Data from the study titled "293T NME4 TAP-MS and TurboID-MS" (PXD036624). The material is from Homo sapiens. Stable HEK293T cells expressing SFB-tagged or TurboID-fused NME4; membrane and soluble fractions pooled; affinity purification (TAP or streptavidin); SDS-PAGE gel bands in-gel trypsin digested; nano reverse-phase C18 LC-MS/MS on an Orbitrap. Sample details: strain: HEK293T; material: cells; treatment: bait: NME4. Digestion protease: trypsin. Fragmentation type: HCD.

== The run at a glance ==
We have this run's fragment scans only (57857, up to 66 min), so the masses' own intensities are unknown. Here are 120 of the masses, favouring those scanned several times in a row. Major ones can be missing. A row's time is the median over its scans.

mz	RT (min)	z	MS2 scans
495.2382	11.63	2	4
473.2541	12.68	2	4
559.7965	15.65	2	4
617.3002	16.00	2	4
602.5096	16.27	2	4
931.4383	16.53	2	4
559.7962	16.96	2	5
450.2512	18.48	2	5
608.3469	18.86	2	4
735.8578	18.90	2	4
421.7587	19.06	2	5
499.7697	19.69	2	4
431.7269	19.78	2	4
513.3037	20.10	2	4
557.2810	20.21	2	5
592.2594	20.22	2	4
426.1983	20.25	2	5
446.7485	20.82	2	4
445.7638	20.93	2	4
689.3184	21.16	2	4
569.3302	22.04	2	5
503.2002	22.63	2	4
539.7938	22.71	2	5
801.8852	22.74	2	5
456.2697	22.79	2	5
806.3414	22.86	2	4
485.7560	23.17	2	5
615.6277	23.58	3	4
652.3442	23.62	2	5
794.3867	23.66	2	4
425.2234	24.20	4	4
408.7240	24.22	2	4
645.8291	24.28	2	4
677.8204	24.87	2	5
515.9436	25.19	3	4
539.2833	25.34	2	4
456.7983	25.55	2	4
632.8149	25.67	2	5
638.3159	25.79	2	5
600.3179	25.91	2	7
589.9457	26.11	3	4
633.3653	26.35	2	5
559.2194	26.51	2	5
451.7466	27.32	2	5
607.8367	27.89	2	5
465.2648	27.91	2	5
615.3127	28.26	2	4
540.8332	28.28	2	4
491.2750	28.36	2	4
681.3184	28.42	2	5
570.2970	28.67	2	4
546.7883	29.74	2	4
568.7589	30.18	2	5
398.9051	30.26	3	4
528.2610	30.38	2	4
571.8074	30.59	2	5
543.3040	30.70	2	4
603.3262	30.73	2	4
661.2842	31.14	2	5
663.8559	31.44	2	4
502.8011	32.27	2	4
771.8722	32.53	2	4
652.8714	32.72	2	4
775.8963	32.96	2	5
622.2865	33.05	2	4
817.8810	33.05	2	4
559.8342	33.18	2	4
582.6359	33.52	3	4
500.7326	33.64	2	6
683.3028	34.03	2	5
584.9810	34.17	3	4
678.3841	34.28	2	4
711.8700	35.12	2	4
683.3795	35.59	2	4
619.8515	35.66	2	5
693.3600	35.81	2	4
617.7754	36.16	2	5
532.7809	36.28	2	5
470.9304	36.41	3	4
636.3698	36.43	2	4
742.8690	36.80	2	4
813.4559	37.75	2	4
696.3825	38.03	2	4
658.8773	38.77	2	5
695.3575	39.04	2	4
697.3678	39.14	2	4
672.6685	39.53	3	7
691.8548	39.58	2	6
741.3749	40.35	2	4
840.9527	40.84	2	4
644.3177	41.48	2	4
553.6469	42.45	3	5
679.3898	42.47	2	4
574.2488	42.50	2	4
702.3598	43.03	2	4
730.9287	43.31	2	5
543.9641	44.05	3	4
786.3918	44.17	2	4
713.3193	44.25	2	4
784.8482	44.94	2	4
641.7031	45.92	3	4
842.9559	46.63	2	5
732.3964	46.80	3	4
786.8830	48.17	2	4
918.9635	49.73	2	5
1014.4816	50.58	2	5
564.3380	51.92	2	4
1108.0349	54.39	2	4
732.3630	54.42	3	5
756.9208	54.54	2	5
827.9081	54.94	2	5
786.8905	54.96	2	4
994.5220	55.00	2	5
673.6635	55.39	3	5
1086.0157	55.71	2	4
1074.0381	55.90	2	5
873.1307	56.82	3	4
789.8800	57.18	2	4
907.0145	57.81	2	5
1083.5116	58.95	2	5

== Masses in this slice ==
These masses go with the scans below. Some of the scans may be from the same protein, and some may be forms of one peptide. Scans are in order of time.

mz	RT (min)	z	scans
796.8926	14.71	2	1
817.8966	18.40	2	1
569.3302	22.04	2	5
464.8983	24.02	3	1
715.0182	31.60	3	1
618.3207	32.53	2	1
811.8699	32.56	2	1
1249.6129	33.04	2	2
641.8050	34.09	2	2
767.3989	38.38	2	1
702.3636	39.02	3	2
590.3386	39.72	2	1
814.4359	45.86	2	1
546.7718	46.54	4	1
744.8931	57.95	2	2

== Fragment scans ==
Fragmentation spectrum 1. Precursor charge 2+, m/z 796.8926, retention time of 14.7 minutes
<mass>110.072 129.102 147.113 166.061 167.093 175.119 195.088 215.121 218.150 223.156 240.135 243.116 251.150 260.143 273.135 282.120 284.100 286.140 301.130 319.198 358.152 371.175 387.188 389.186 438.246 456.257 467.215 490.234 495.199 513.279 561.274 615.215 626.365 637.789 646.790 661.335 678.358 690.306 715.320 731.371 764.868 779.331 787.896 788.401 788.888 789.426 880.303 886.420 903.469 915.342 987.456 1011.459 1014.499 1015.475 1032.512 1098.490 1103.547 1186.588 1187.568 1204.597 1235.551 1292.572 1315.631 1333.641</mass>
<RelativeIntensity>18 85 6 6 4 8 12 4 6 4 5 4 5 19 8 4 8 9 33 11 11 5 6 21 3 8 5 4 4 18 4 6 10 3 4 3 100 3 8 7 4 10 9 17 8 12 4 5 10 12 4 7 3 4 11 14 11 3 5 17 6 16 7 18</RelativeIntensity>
Assignment: MKETAENYLGHTAK
ID confidence: very high, 99%
Source protein: Stress-70 protein, mitochondrial (HSPA9, P38646)
Interpreted peaks: 147.113 [y1], 218.150 [y2], 319.198 [y3], 456.257 [y4], 513.279 [y5], 626.365 [y6], 789.426 [y7], 903.469 [y8], 1032.512 [y9], 1103.547 [y10], 1204.597 [y11], 1333.641 [y12], 731.371 [y13++], 260.143 [b2], 389.186 [b3], 490.234 [b4], 561.274 [b5], 129.102 [y1-H2O], 438.246 [y4-H2O], 1014.499 [y9-H2O], 1186.588 [y11-H2O], 1187.568 [y11-NH3], 1315.631 [y12-H2O], 243.116 [b2-NH3], 371.175 [b3-H2O], 715.320 [b13-NH3++], 110.072 [imm H]

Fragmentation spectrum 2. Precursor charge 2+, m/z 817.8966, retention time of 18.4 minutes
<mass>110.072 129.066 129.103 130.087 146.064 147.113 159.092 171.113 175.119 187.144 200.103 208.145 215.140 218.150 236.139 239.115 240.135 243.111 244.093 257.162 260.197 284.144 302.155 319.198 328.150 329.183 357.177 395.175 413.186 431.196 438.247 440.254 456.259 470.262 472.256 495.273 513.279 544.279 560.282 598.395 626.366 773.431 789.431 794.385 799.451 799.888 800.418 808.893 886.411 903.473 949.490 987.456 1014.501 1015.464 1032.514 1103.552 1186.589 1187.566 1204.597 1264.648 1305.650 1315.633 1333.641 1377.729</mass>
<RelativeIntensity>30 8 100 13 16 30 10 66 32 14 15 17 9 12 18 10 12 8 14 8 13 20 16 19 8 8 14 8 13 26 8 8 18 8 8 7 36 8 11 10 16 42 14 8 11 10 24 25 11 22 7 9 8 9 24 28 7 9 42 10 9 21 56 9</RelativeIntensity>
Compared with scan 1, the neutral mass is about 42.01 Da heavier. Recurring here: that scan's y5, y6, y7, y8, y9, y10, y11 and y12. Moved by the same mass: scan 1's b2 to 302.155, b3 to 431.196.
Assignment: (+42.01)-MKETAENYLGHTAK
ID confidence: high, 85%
Source protein: Stress-70 protein, mitochondrial (HSPA9, P38646)
Interpreted peaks: 147.113 [y1], 218.150 [y2], 319.198 [y3], 456.259 [y4], 513.279 [y5], 626.366 [y6], 789.431 [y7], 903.473 [y8], 1032.514 [y9], 1103.552 [y10], 1204.597 [y11], 1333.641 [y12], 302.155 [b2], 431.196 [b3], 129.103 [y1-H2O], 130.087 [y1-NH3], 438.247 [y4-H2O], 495.273 [y5-H2O], 1014.501 [y9-H2O], 1186.589 [y11-H2O], 1187.566 [y11-NH3], 1315.633 [y12-H2O], 284.144 [b2-H2O], 413.186 [b3-H2O], 146.064 [a1], 808.893 [precursor-H2O++], 171.113 [int(LG)], 239.115 [int(HT)], 244.093 [int(EN)], 110.072 [imm H]

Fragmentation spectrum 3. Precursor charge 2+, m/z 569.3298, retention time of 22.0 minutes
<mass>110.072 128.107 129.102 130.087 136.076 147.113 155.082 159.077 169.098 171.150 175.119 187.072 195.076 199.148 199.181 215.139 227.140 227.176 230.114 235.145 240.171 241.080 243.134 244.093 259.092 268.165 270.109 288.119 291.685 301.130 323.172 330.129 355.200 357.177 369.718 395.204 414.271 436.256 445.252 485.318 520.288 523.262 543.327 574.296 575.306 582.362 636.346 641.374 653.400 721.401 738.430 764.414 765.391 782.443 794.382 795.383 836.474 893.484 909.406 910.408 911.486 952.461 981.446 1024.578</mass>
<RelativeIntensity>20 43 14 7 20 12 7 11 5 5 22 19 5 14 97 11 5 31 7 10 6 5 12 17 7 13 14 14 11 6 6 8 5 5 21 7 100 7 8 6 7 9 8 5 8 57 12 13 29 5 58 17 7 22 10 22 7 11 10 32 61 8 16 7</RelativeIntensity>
Assignment: IIEEAPAPGIK
ID confidence: very high, 99%
Source protein: Methylcrotonoyl-CoA carboxylase subunit alpha, mitochondrial (MCCC1, Q96RQ3)
Interpreted peaks: 147.113 [y1], 414.271 [y4], 582.362 [y6], 291.685 [y6++], 653.400 [y7], 782.443 [y8], 911.486 [y9], 1024.578 [y10], 227.176 [b2], 129.102 [y1-H2O], 130.087 [y1-NH3], 199.181 [a2], 155.082 [int(PG)], 169.098 [int(AP)], 215.139 [int(IE-CO)], 241.080 [int(EE-H2O)], 243.134 [int(IE)], 259.092 [int(EE)], 268.165 [int(PGI)], 323.172 [int(PAPG)], 330.129 [int(EEA)], 436.256 [int(PAPGI)]

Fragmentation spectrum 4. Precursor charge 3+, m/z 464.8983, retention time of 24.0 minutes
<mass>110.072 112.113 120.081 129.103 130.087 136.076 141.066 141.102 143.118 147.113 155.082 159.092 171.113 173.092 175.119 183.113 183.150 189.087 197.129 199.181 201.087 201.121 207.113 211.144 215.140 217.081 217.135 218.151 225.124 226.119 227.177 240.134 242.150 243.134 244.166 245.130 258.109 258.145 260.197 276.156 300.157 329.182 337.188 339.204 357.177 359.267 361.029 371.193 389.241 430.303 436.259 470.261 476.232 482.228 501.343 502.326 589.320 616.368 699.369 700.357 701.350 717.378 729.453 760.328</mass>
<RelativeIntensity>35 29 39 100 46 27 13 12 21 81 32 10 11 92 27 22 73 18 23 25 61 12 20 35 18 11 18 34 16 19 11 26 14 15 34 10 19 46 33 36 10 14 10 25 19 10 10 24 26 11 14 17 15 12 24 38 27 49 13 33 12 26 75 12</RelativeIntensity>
Assignment: KSFND(-18.01)DAMLIEK
ID confidence: very low, 15%
Other candidates: KSFNDD(-18.01)AMLIEK - very low, 15%; KS(-18.01)FNDDAMLIEK - very low, 5%
Positional isomers that this scan does not fully resolve.
Source protein: Methylcrotonoyl-CoA carboxylase subunit alpha, mitochondrial (MCCC1, Q96RQ3), if the peptide is right
Interpreted peaks for the leading candidate: 147.113 [y1], 276.156 [y2], 389.241 [y3], 502.326 [y4], 760.328 [b7], 129.103 [y1-H2O], 130.087 [y1-NH3], 258.145 [y2-H2O], 120.081 [imm F]

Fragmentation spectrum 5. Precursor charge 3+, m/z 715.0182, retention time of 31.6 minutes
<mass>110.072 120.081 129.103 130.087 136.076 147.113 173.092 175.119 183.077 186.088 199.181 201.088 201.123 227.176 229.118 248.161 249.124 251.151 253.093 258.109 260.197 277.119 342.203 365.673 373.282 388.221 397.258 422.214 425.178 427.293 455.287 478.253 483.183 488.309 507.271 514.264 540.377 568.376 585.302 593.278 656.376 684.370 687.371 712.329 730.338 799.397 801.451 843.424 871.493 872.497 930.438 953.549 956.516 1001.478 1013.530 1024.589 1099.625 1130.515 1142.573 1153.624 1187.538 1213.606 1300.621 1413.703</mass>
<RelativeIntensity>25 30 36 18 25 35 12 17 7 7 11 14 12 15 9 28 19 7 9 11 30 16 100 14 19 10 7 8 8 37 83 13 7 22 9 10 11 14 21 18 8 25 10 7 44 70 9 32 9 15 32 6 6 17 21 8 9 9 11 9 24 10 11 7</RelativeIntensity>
Assignment: ERVEAVN(+0.98)MAEGIIHDTETK
ID confidence: very high, 98%
Source protein: Stress-70 protein, mitochondrial (HSPA9, P38646)
Interpreted peaks: 147.113 [y1], 248.161 [y2], 478.253 [y4], 593.278 [y5], 730.338 [y6], 365.673 [y6++], 843.424 [y7], 422.214 [y7++], 956.516 [y8], 1013.530 [y9], 507.271 [y9++], 1142.573 [y10], 1213.606 [y11], 514.264 [b4], 585.302 [b5], 684.370 [b6], 799.397 [b7], 930.438 [b8], 1001.478 [b9], 1130.515 [b10], 1187.538 [b11], 1300.621 [b12], 1413.703 [b13], 129.103 [y1-H2O], 130.087 [y1-NH3], 712.329 [y6-H2O], 249.124 [b4-NH3++], 656.376 [a6], 173.092 [int(EA-CO)], 183.077 [int(EA-H2O)], 199.181 [int(II-CO)], 201.088 [int(EA)], 201.123 [int(VE-CO)], 227.176 [int(II)], 229.118 [int(VE)], 251.151 [int(IH)], 253.093 [int(HD)], 258.109 [int(AEG)], 483.183 [int(HDTE)], 110.072 [imm H]

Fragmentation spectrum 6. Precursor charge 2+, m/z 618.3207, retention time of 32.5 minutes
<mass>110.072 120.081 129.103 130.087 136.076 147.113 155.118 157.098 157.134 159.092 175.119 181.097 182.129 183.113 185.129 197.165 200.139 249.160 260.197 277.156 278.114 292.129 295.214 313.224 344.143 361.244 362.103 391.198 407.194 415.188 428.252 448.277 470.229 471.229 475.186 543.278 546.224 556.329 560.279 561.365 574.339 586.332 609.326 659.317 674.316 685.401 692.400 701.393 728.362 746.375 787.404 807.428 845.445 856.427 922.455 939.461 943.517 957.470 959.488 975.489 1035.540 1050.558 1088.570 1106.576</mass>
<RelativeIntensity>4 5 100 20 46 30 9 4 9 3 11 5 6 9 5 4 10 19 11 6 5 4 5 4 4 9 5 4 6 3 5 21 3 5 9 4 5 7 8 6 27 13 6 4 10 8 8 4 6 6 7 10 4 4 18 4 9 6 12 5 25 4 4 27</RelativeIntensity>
Assignment: IYNVEPLMEK
ID confidence: very high, 99%
Source protein: WD repeat domain phosphoinositide-interacting protein 4 (WDR45, Q9Y484)
Interpreted peaks: 147.113 [y1], 407.194 [y3], 746.375 [y6], 845.445 [y7], 959.488 [y8], 277.156 [b2], 391.198 [b3], 129.103 [y1-H2O], 130.087 [y1-NH3], 728.362 [y6-H2O], 249.160 [a2], 471.229 [int(EPLM)], 136.076 [imm Y]
Probable co-eluting peptide: KALDDMISTLK (2+, m/z 617.84): 200.139 [b2], 260.197 [y2], 313.224 [b3], 361.244 [y3], 428.252 [b4], 448.277 [y4], 543.278 [b5], 561.365 [y5], 674.316 [b6], 692.400 [y6], 787.404 [b7], 807.428 [y7], 922.455 [y8], 975.489 [b9], 1035.540 [y9], 1088.570 [b10], 1106.576 [y10]

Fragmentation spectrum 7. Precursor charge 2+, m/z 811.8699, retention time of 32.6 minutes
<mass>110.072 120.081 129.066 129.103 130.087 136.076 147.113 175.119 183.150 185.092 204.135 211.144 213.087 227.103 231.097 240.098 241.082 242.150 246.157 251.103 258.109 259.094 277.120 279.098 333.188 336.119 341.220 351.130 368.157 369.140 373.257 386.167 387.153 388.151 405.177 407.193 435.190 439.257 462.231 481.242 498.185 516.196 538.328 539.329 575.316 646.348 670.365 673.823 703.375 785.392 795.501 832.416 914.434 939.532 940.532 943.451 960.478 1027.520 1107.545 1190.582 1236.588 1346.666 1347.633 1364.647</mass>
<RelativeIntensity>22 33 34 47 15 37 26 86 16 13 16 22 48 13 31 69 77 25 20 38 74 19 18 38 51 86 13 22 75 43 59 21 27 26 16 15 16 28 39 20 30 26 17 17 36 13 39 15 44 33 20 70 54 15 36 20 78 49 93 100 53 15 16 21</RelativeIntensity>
Assignment: (+42.01)-SEQEFQEQLESAR
ID confidence: moderate, 75%
Source protein: Methylcrotonoyl-CoA carboxylase subunit alpha, mitochondrial (MCCC1, Q96RQ3), if the peptide is right
Interpreted peaks: 175.119 [y1], 246.157 [y2], 333.188 [y3], 462.231 [y4], 575.316 [y5], 703.375 [y6], 832.416 [y7], 960.478 [y8], 1107.545 [y9], 1236.588 [y10], 1364.647 [y11], 259.094 [b2], 387.153 [b3], 516.196 [b4], 943.451 [y8-NH3], 1347.633 [y11-NH3], 673.823 [y11-H2O++], 241.082 [b2-H2O], 369.140 [b3-H2O], 498.185 [b4-H2O], 231.097 [a2], 240.098 [int(EQ-H2O)], 242.150 [int(QL)], 258.109 [int(EQ)], 277.120 [int(EF)], 368.157 [int(QEQ-H2O)], 386.167 [int(QEQ)], 405.177 [int(QEF)], 120.081 [imm F]

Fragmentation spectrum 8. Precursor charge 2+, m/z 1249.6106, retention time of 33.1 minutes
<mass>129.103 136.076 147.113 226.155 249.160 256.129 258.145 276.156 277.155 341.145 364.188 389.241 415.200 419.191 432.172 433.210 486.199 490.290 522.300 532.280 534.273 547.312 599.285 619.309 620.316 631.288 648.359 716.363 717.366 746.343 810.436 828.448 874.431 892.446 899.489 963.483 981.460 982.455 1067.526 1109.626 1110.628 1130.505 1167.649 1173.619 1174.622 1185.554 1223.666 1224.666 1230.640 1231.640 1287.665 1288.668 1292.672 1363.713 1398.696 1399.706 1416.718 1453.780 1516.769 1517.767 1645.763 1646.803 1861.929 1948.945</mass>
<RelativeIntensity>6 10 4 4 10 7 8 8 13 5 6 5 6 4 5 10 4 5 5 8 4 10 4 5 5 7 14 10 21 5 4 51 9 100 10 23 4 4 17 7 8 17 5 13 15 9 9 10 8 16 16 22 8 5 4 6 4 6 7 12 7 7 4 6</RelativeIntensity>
Assignment: YLSSVSSQETQ(+0.98)GGPLAPM(+15.99)TGTIEK
ID confidence: moderate, 80%
Other candidates: YLSSVSSQETQGGPLAPM(+15.99)TGTIEK picked at isotope +1 - very low, 15%
The 1 Da shift has two readings: isotope or deamidation.
Source protein: Methylcrotonoyl-CoA carboxylase subunit alpha, mitochondrial (MCCC1, Q96RQ3)
Interpreted peaks for the leading candidate: 147.113 [y1], 276.156 [y2], 389.241 [y3], 490.290 [y4], 547.312 [y5], 648.359 [y6], 892.446 [y8], 963.483 [y9], 1173.619 [y11], 1230.640 [y12], 1287.665 [y13], 1416.718 [y14], 1517.767 [y15], 1646.803 [y16], 1948.945 [y19], 277.155 [b2], 364.188 [b3], 981.460 [b9], 129.103 [y1-H2O], 258.145 [y2-H2O], 828.448 [y8-CH4SO], 874.431 [y8-H2O], 899.489 [y9-CH4SO], 1109.626 [y11-CH4SO], 1223.666 [y13-CH4SO], 1398.696 [y14-H2O], 433.210 [b4-H2O], 532.280 [b5-H2O], 619.309 [b6-H2O], 249.160 [a2], 341.145 [int(Q(+0.98)GGP)], 432.172 [int(SSQE)], 136.076 [imm Y], 1110.628 [y11-CH4SO iso1], 1174.622 [y11 iso1], 1224.666 [y13-CH4SO iso1], 1288.668 [y13 iso1], 1399.706 [y14-H2O iso1]

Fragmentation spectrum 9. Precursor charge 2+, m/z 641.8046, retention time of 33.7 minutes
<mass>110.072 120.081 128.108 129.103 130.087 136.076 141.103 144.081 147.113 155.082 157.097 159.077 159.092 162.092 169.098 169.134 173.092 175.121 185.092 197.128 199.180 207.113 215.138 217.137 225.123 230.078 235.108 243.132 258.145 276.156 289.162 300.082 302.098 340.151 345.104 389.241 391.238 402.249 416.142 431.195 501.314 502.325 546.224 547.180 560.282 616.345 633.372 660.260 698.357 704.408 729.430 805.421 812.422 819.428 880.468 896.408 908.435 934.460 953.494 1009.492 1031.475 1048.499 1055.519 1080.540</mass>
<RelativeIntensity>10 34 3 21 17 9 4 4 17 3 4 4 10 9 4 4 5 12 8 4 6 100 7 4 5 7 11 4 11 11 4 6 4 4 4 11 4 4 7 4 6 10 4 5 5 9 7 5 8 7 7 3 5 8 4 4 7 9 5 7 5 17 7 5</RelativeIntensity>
Assignment: SFNDDAMLIEK
ID confidence: very high, 99%
Source protein: Methylcrotonoyl-CoA carboxylase subunit alpha, mitochondrial (MCCC1, Q96RQ3)
Interpreted peaks: 147.113 [y1], 276.156 [y2], 389.241 [y3], 502.325 [y4], 633.372 [y5], 704.408 [y6], 819.428 [y7], 934.460 [y8], 1048.499 [y9], 235.108 [b2], 129.103 [y1-H2O], 130.087 [y1-NH3], 258.145 [y2-H2O], 616.345 [y5-NH3], 1031.475 [y9-NH3], 207.113 [a2], 230.078 [int(ND)], 302.098 [int(DDA)], 345.104 [int(NDD)], 416.142 [int(NDDA)], 431.195 [int(DAML)], 120.081 [imm F]

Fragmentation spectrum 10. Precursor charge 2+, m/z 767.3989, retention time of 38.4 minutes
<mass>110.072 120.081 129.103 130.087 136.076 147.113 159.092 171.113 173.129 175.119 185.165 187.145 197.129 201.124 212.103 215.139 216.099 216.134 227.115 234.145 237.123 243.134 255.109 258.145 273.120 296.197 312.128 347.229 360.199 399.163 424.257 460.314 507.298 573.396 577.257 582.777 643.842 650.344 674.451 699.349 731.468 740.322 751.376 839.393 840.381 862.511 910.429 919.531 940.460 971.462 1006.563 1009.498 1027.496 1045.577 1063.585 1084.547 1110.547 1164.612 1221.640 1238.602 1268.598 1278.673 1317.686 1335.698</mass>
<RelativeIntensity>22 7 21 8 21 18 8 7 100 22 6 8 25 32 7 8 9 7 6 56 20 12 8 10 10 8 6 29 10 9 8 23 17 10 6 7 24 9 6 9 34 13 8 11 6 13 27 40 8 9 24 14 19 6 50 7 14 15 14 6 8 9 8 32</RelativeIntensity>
Assignment: (+26.02)-LGVQTVAVYSEADR
ID confidence: moderate, 80%
Source protein: Methylcrotonoyl-CoA carboxylase subunit alpha, mitochondrial (MCCC1, Q96RQ3), if the peptide is right
Interpreted peaks: 175.119 [y1], 577.257 [y5], 740.322 [y6], 839.393 [y7], 910.429 [y8], 1009.498 [y9], 1110.547 [y10], 1238.602 [y11], 197.129 [b2], 296.197 [b3], 424.257 [b4], 273.120 [y2-NH3], 507.298 [b5-H2O], 136.076 [imm Y]

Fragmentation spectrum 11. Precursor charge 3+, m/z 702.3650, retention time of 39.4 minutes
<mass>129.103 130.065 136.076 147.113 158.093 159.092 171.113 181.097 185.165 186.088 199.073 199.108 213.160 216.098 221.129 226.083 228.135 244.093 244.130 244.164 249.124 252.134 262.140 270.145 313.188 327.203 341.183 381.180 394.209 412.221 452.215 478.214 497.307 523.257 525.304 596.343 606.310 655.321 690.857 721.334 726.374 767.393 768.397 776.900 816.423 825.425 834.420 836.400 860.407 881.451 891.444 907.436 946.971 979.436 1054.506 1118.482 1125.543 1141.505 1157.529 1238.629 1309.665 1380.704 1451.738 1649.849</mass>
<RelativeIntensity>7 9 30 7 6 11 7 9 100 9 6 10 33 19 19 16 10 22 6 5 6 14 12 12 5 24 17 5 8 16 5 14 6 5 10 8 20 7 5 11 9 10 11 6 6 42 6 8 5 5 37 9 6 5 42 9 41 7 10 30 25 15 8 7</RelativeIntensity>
Assignment: VINEPTAAALAYGLDKSEDK
ID confidence: very high, 99%
Source protein: Stress-70 protein, mitochondrial (HSPA9, P38646)
Interpreted peaks: 147.113 [y1], 262.140 [y2], 478.214 [y4], 606.310 [y5], 721.334 [y6], 834.420 [y7], 891.444 [y8], 1054.506 [y9], 1125.543 [y10], 1238.629 [y11], 1309.665 [y12], 1380.704 [y13], 690.857 [y13++], 1451.738 [y14], 726.374 [y14++], 776.900 [y15++], 1649.849 [y16], 825.425 [y16++], 946.971 [y18++], 213.160 [b2], 327.203 [b3], 129.103 [y1-H2O], 244.130 [y2-H2O], 185.165 [a2], 171.113 [int(GL)], 181.097 [int(PT-H2O)], 199.108 [int(PT)], 216.098 [int(NE-CO)], 226.083 [int(NE-H2O)], 228.135 [int(IN)], 244.093 [int(NE)], 252.134 [int(PTA-H2O)], 270.145 [int(PTA)], 341.183 [int(PTAA)], 412.221 [int(PTAAA)], 525.304 [int(PTAAAL)], 136.076 [imm Y]

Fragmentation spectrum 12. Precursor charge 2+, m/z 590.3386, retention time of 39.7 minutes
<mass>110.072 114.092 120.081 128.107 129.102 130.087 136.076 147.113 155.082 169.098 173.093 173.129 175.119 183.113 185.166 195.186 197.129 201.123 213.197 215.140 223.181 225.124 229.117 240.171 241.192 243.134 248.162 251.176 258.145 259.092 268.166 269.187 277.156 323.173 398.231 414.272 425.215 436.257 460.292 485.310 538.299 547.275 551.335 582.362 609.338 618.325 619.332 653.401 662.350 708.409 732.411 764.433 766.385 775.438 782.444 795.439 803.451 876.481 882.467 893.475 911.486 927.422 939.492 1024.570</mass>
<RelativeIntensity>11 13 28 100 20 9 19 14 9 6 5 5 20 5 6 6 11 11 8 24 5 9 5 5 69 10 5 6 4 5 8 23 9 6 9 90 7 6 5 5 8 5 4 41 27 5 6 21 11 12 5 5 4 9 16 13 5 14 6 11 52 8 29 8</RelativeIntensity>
Against scan 3, this peptide measures about 42.02 Da heavier. Shared peaks include that scan's y1, y4, y6, y7, y8, y9 and y10. Shifted by that mass: that scan's b2 to 269.187.
Assignment: (+42.01)-IIEEAPAPGIK
ID confidence: moderate, 80%
Source protein: Methylcrotonoyl-CoA carboxylase subunit alpha, mitochondrial (MCCC1, Q96RQ3), if the peptide is right
Interpreted peaks: 147.113 [y1], 414.272 [y4], 485.310 [y5], 582.362 [y6], 653.401 [y7], 782.444 [y8], 911.486 [y9], 1024.570 [y10], 269.187 [b2], 398.231 [b3], 129.102 [y1-H2O], 130.087 [y1-NH3], 764.433 [y8-H2O], 893.475 [y9-H2O], 251.176 [b2-H2O], 128.107 [a1], 241.192 [a2], 155.082 [int(PG)], 169.098 [int(AP)], 215.140 [int(IE-CO)], 225.124 [int(IE-H2O)], 243.134 [int(IE)], 259.092 [int(EE)], 268.166 [int(PGI)], 323.173 [int(PAPG)], 436.257 [int(PAPGI)]

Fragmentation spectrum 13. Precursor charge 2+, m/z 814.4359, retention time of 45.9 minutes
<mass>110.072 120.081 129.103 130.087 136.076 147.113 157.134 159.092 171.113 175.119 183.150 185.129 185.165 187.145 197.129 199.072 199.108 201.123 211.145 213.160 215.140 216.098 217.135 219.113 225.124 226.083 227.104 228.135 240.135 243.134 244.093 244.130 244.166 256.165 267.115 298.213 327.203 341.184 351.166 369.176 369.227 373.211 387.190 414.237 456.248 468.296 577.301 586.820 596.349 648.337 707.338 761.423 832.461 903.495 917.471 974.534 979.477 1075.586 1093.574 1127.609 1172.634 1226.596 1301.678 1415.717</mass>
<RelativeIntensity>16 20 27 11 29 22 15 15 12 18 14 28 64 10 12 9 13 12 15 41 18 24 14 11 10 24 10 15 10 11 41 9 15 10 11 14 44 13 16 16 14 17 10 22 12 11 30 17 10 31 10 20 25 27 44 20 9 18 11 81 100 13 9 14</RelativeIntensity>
Against scan 11, this peptide measures about 477.22 Da lighter. Shared peaks include scan 11's b2, b3 and y1. Moved by the same mass: scan 11's y8 to 414.237 (y4 here), y9 to 577.301 (y5 here), y10 to 648.337 (y6 here), y11 to 761.423 (y7 here), y12 to 832.461 (y8 here).
Assignment: VINEPTAAALAYGLD(-18.01)K
ID confidence: high, 90%
Source protein: Stress-70 protein, mitochondrial (HSPA9, P38646)
Interpreted peaks: 147.113 [y1], 244.130 [y2], 414.237 [y4], 577.301 [y5], 648.337 [y6], 761.423 [y7], 832.461 [y8], 903.495 [y9], 974.534 [y10], 1075.586 [y11], 1172.634 [y12], 586.820 [y12++], 1301.678 [y13], 1415.717 [y14], 213.160 [b2], 327.203 [b3], 456.248 [b4], 129.103 [y1-H2O], 130.087 [y1-NH3], 227.104 [y2-NH3], 185.165 [a2], 157.134 [int(AL-CO)], 171.113 [int(GL)], 185.129 [int(AL)], 199.108 [int(PT)], 216.098 [int(NE-CO)], 226.083 [int(NE-H2O)], 228.135 [int(IN)], 244.093 [int(NE)], 256.165 [int(AAL)], 341.184 [int(PTAA)], 136.076 [imm Y]

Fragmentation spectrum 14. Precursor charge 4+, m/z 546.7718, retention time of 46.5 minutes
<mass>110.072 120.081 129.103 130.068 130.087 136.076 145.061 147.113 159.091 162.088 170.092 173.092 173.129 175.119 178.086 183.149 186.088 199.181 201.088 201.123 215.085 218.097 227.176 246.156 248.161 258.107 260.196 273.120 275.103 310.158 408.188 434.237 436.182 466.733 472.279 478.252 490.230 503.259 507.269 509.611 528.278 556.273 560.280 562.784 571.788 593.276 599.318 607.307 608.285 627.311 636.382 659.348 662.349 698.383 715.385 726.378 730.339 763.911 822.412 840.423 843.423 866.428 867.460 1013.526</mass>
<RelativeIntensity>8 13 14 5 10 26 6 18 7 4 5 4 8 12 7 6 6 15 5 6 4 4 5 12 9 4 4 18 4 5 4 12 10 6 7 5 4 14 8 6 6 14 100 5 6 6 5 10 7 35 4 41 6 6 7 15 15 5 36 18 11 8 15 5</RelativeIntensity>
Relative to scan 5, the neutral mass is about 41.03 Da heavier. The peaks in common include that scan's y1, y2, y4, y5, y6, y7, y9 and y9++. Shifted by that mass: that scan's b7 to 840.423.
Assignment: (+42.01)-ERVEAVNMAEGIIHDTETK
ID confidence: moderate, 75%
Source protein: Stress-70 protein, mitochondrial (HSPA9, P38646), if the peptide is right
Interpreted peaks: 147.113 [y1], 248.161 [y2], 478.252 [y4], 593.276 [y5], 730.339 [y6], 843.423 [y7], 1013.526 [y9], 507.269 [y9++], 571.788 [y10++], 607.307 [y11++], 556.273 [b4], 627.311 [b5], 726.378 [b6], 840.423 [b7], 129.103 [y1-H2O], 130.087 [y1-NH3], 562.784 [y10-H2O++], 822.412 [b7-H2O], 528.278 [a4], 599.318 [a5], 698.383 [a6], 258.107 [int(AEG)], 110.072 [imm H]

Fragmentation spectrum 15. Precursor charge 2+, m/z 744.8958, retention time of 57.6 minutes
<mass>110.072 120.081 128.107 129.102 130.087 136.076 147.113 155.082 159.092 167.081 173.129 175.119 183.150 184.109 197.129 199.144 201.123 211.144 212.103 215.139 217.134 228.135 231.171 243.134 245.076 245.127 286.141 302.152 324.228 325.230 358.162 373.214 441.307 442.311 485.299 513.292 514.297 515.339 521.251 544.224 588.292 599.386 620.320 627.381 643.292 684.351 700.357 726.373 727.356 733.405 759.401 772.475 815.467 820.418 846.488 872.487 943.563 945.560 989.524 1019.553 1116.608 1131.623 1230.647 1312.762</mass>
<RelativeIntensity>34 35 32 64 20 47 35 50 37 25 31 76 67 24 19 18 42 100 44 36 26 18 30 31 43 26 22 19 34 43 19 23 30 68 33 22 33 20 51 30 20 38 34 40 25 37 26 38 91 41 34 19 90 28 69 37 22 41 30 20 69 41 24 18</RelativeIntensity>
Assignment: (+42.01)-SDIGEVILVGGMTR
ID confidence: high, 85%
Source protein: Stress-70 protein, mitochondrial (HSPA9, P38646)
Interpreted peaks: 175.119 [y1], 521.251 [y5], 620.320 [y6], 733.405 [y7], 846.488 [y8], 945.560 [y9], 1131.623 [y11], 245.076 [b2], 358.162 [b3], 544.224 [b5], 643.292 [b6]

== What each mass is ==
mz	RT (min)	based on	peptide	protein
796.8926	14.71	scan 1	MKETAENYLGHTAK	HSPA9
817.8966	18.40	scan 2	(+42.01)-MKETAENYLGHTAK	HSPA9
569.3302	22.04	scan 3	IIEEAPAPGIK	MCCC1
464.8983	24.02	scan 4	KSFND(-18.01)DAMLIEK (only a guess)	MCCC1, if the peptide is right
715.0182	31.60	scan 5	ERVEAVN(+0.98)MAEGIIHDTETK	HSPA9
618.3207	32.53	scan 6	IYNVEPLMEK	WDR45
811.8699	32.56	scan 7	(+42.01)-SEQEFQEQLESAR (uncertain)	MCCC1, if the peptide is right
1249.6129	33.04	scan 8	YLSSVSSQETQ(+0.98)GGPLAPM(+15.99)TGTIEK (uncertain)	MCCC1
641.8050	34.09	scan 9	SFNDDAMLIEK	MCCC1
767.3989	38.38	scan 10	(+26.02)-LGVQTVAVYSEADR (uncertain)	MCCC1, if the peptide is right
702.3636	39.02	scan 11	VINEPTAAALAYGLDKSEDK	HSPA9
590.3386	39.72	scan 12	(+42.01)-IIEEAPAPGIK (uncertain)	MCCC1, if the peptide is right
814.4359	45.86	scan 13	VINEPTAAALAYGLD(-18.01)K	HSPA9
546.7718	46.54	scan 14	(+42.01)-ERVEAVNMAEGIIHDTETK (uncertain)	HSPA9, if the peptide is right
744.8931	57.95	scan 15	(+42.01)-SDIGEVILVGGMTR	HSPA9

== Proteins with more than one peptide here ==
- Scans 1, 2, 5, 11, 13 and 15: 5 peptides of Stress-70 protein, mitochondrial (HSPA9, P38646). These scans cover residues 174-187, 219-238, 378-391 and 577-595 of its 679 residues. Scan 14 may belong here too.
- Scans 3, 8 and 9: 3 peptides of Methylcrotonoyl-CoA carboxylase subunit alpha, mitochondrial (MCCC1, Q96RQ3). These scans cover residues 238-248, 285-295 and 636-659 of its 725 residues. Scans 4, 7, 10 and 12 may belong here too.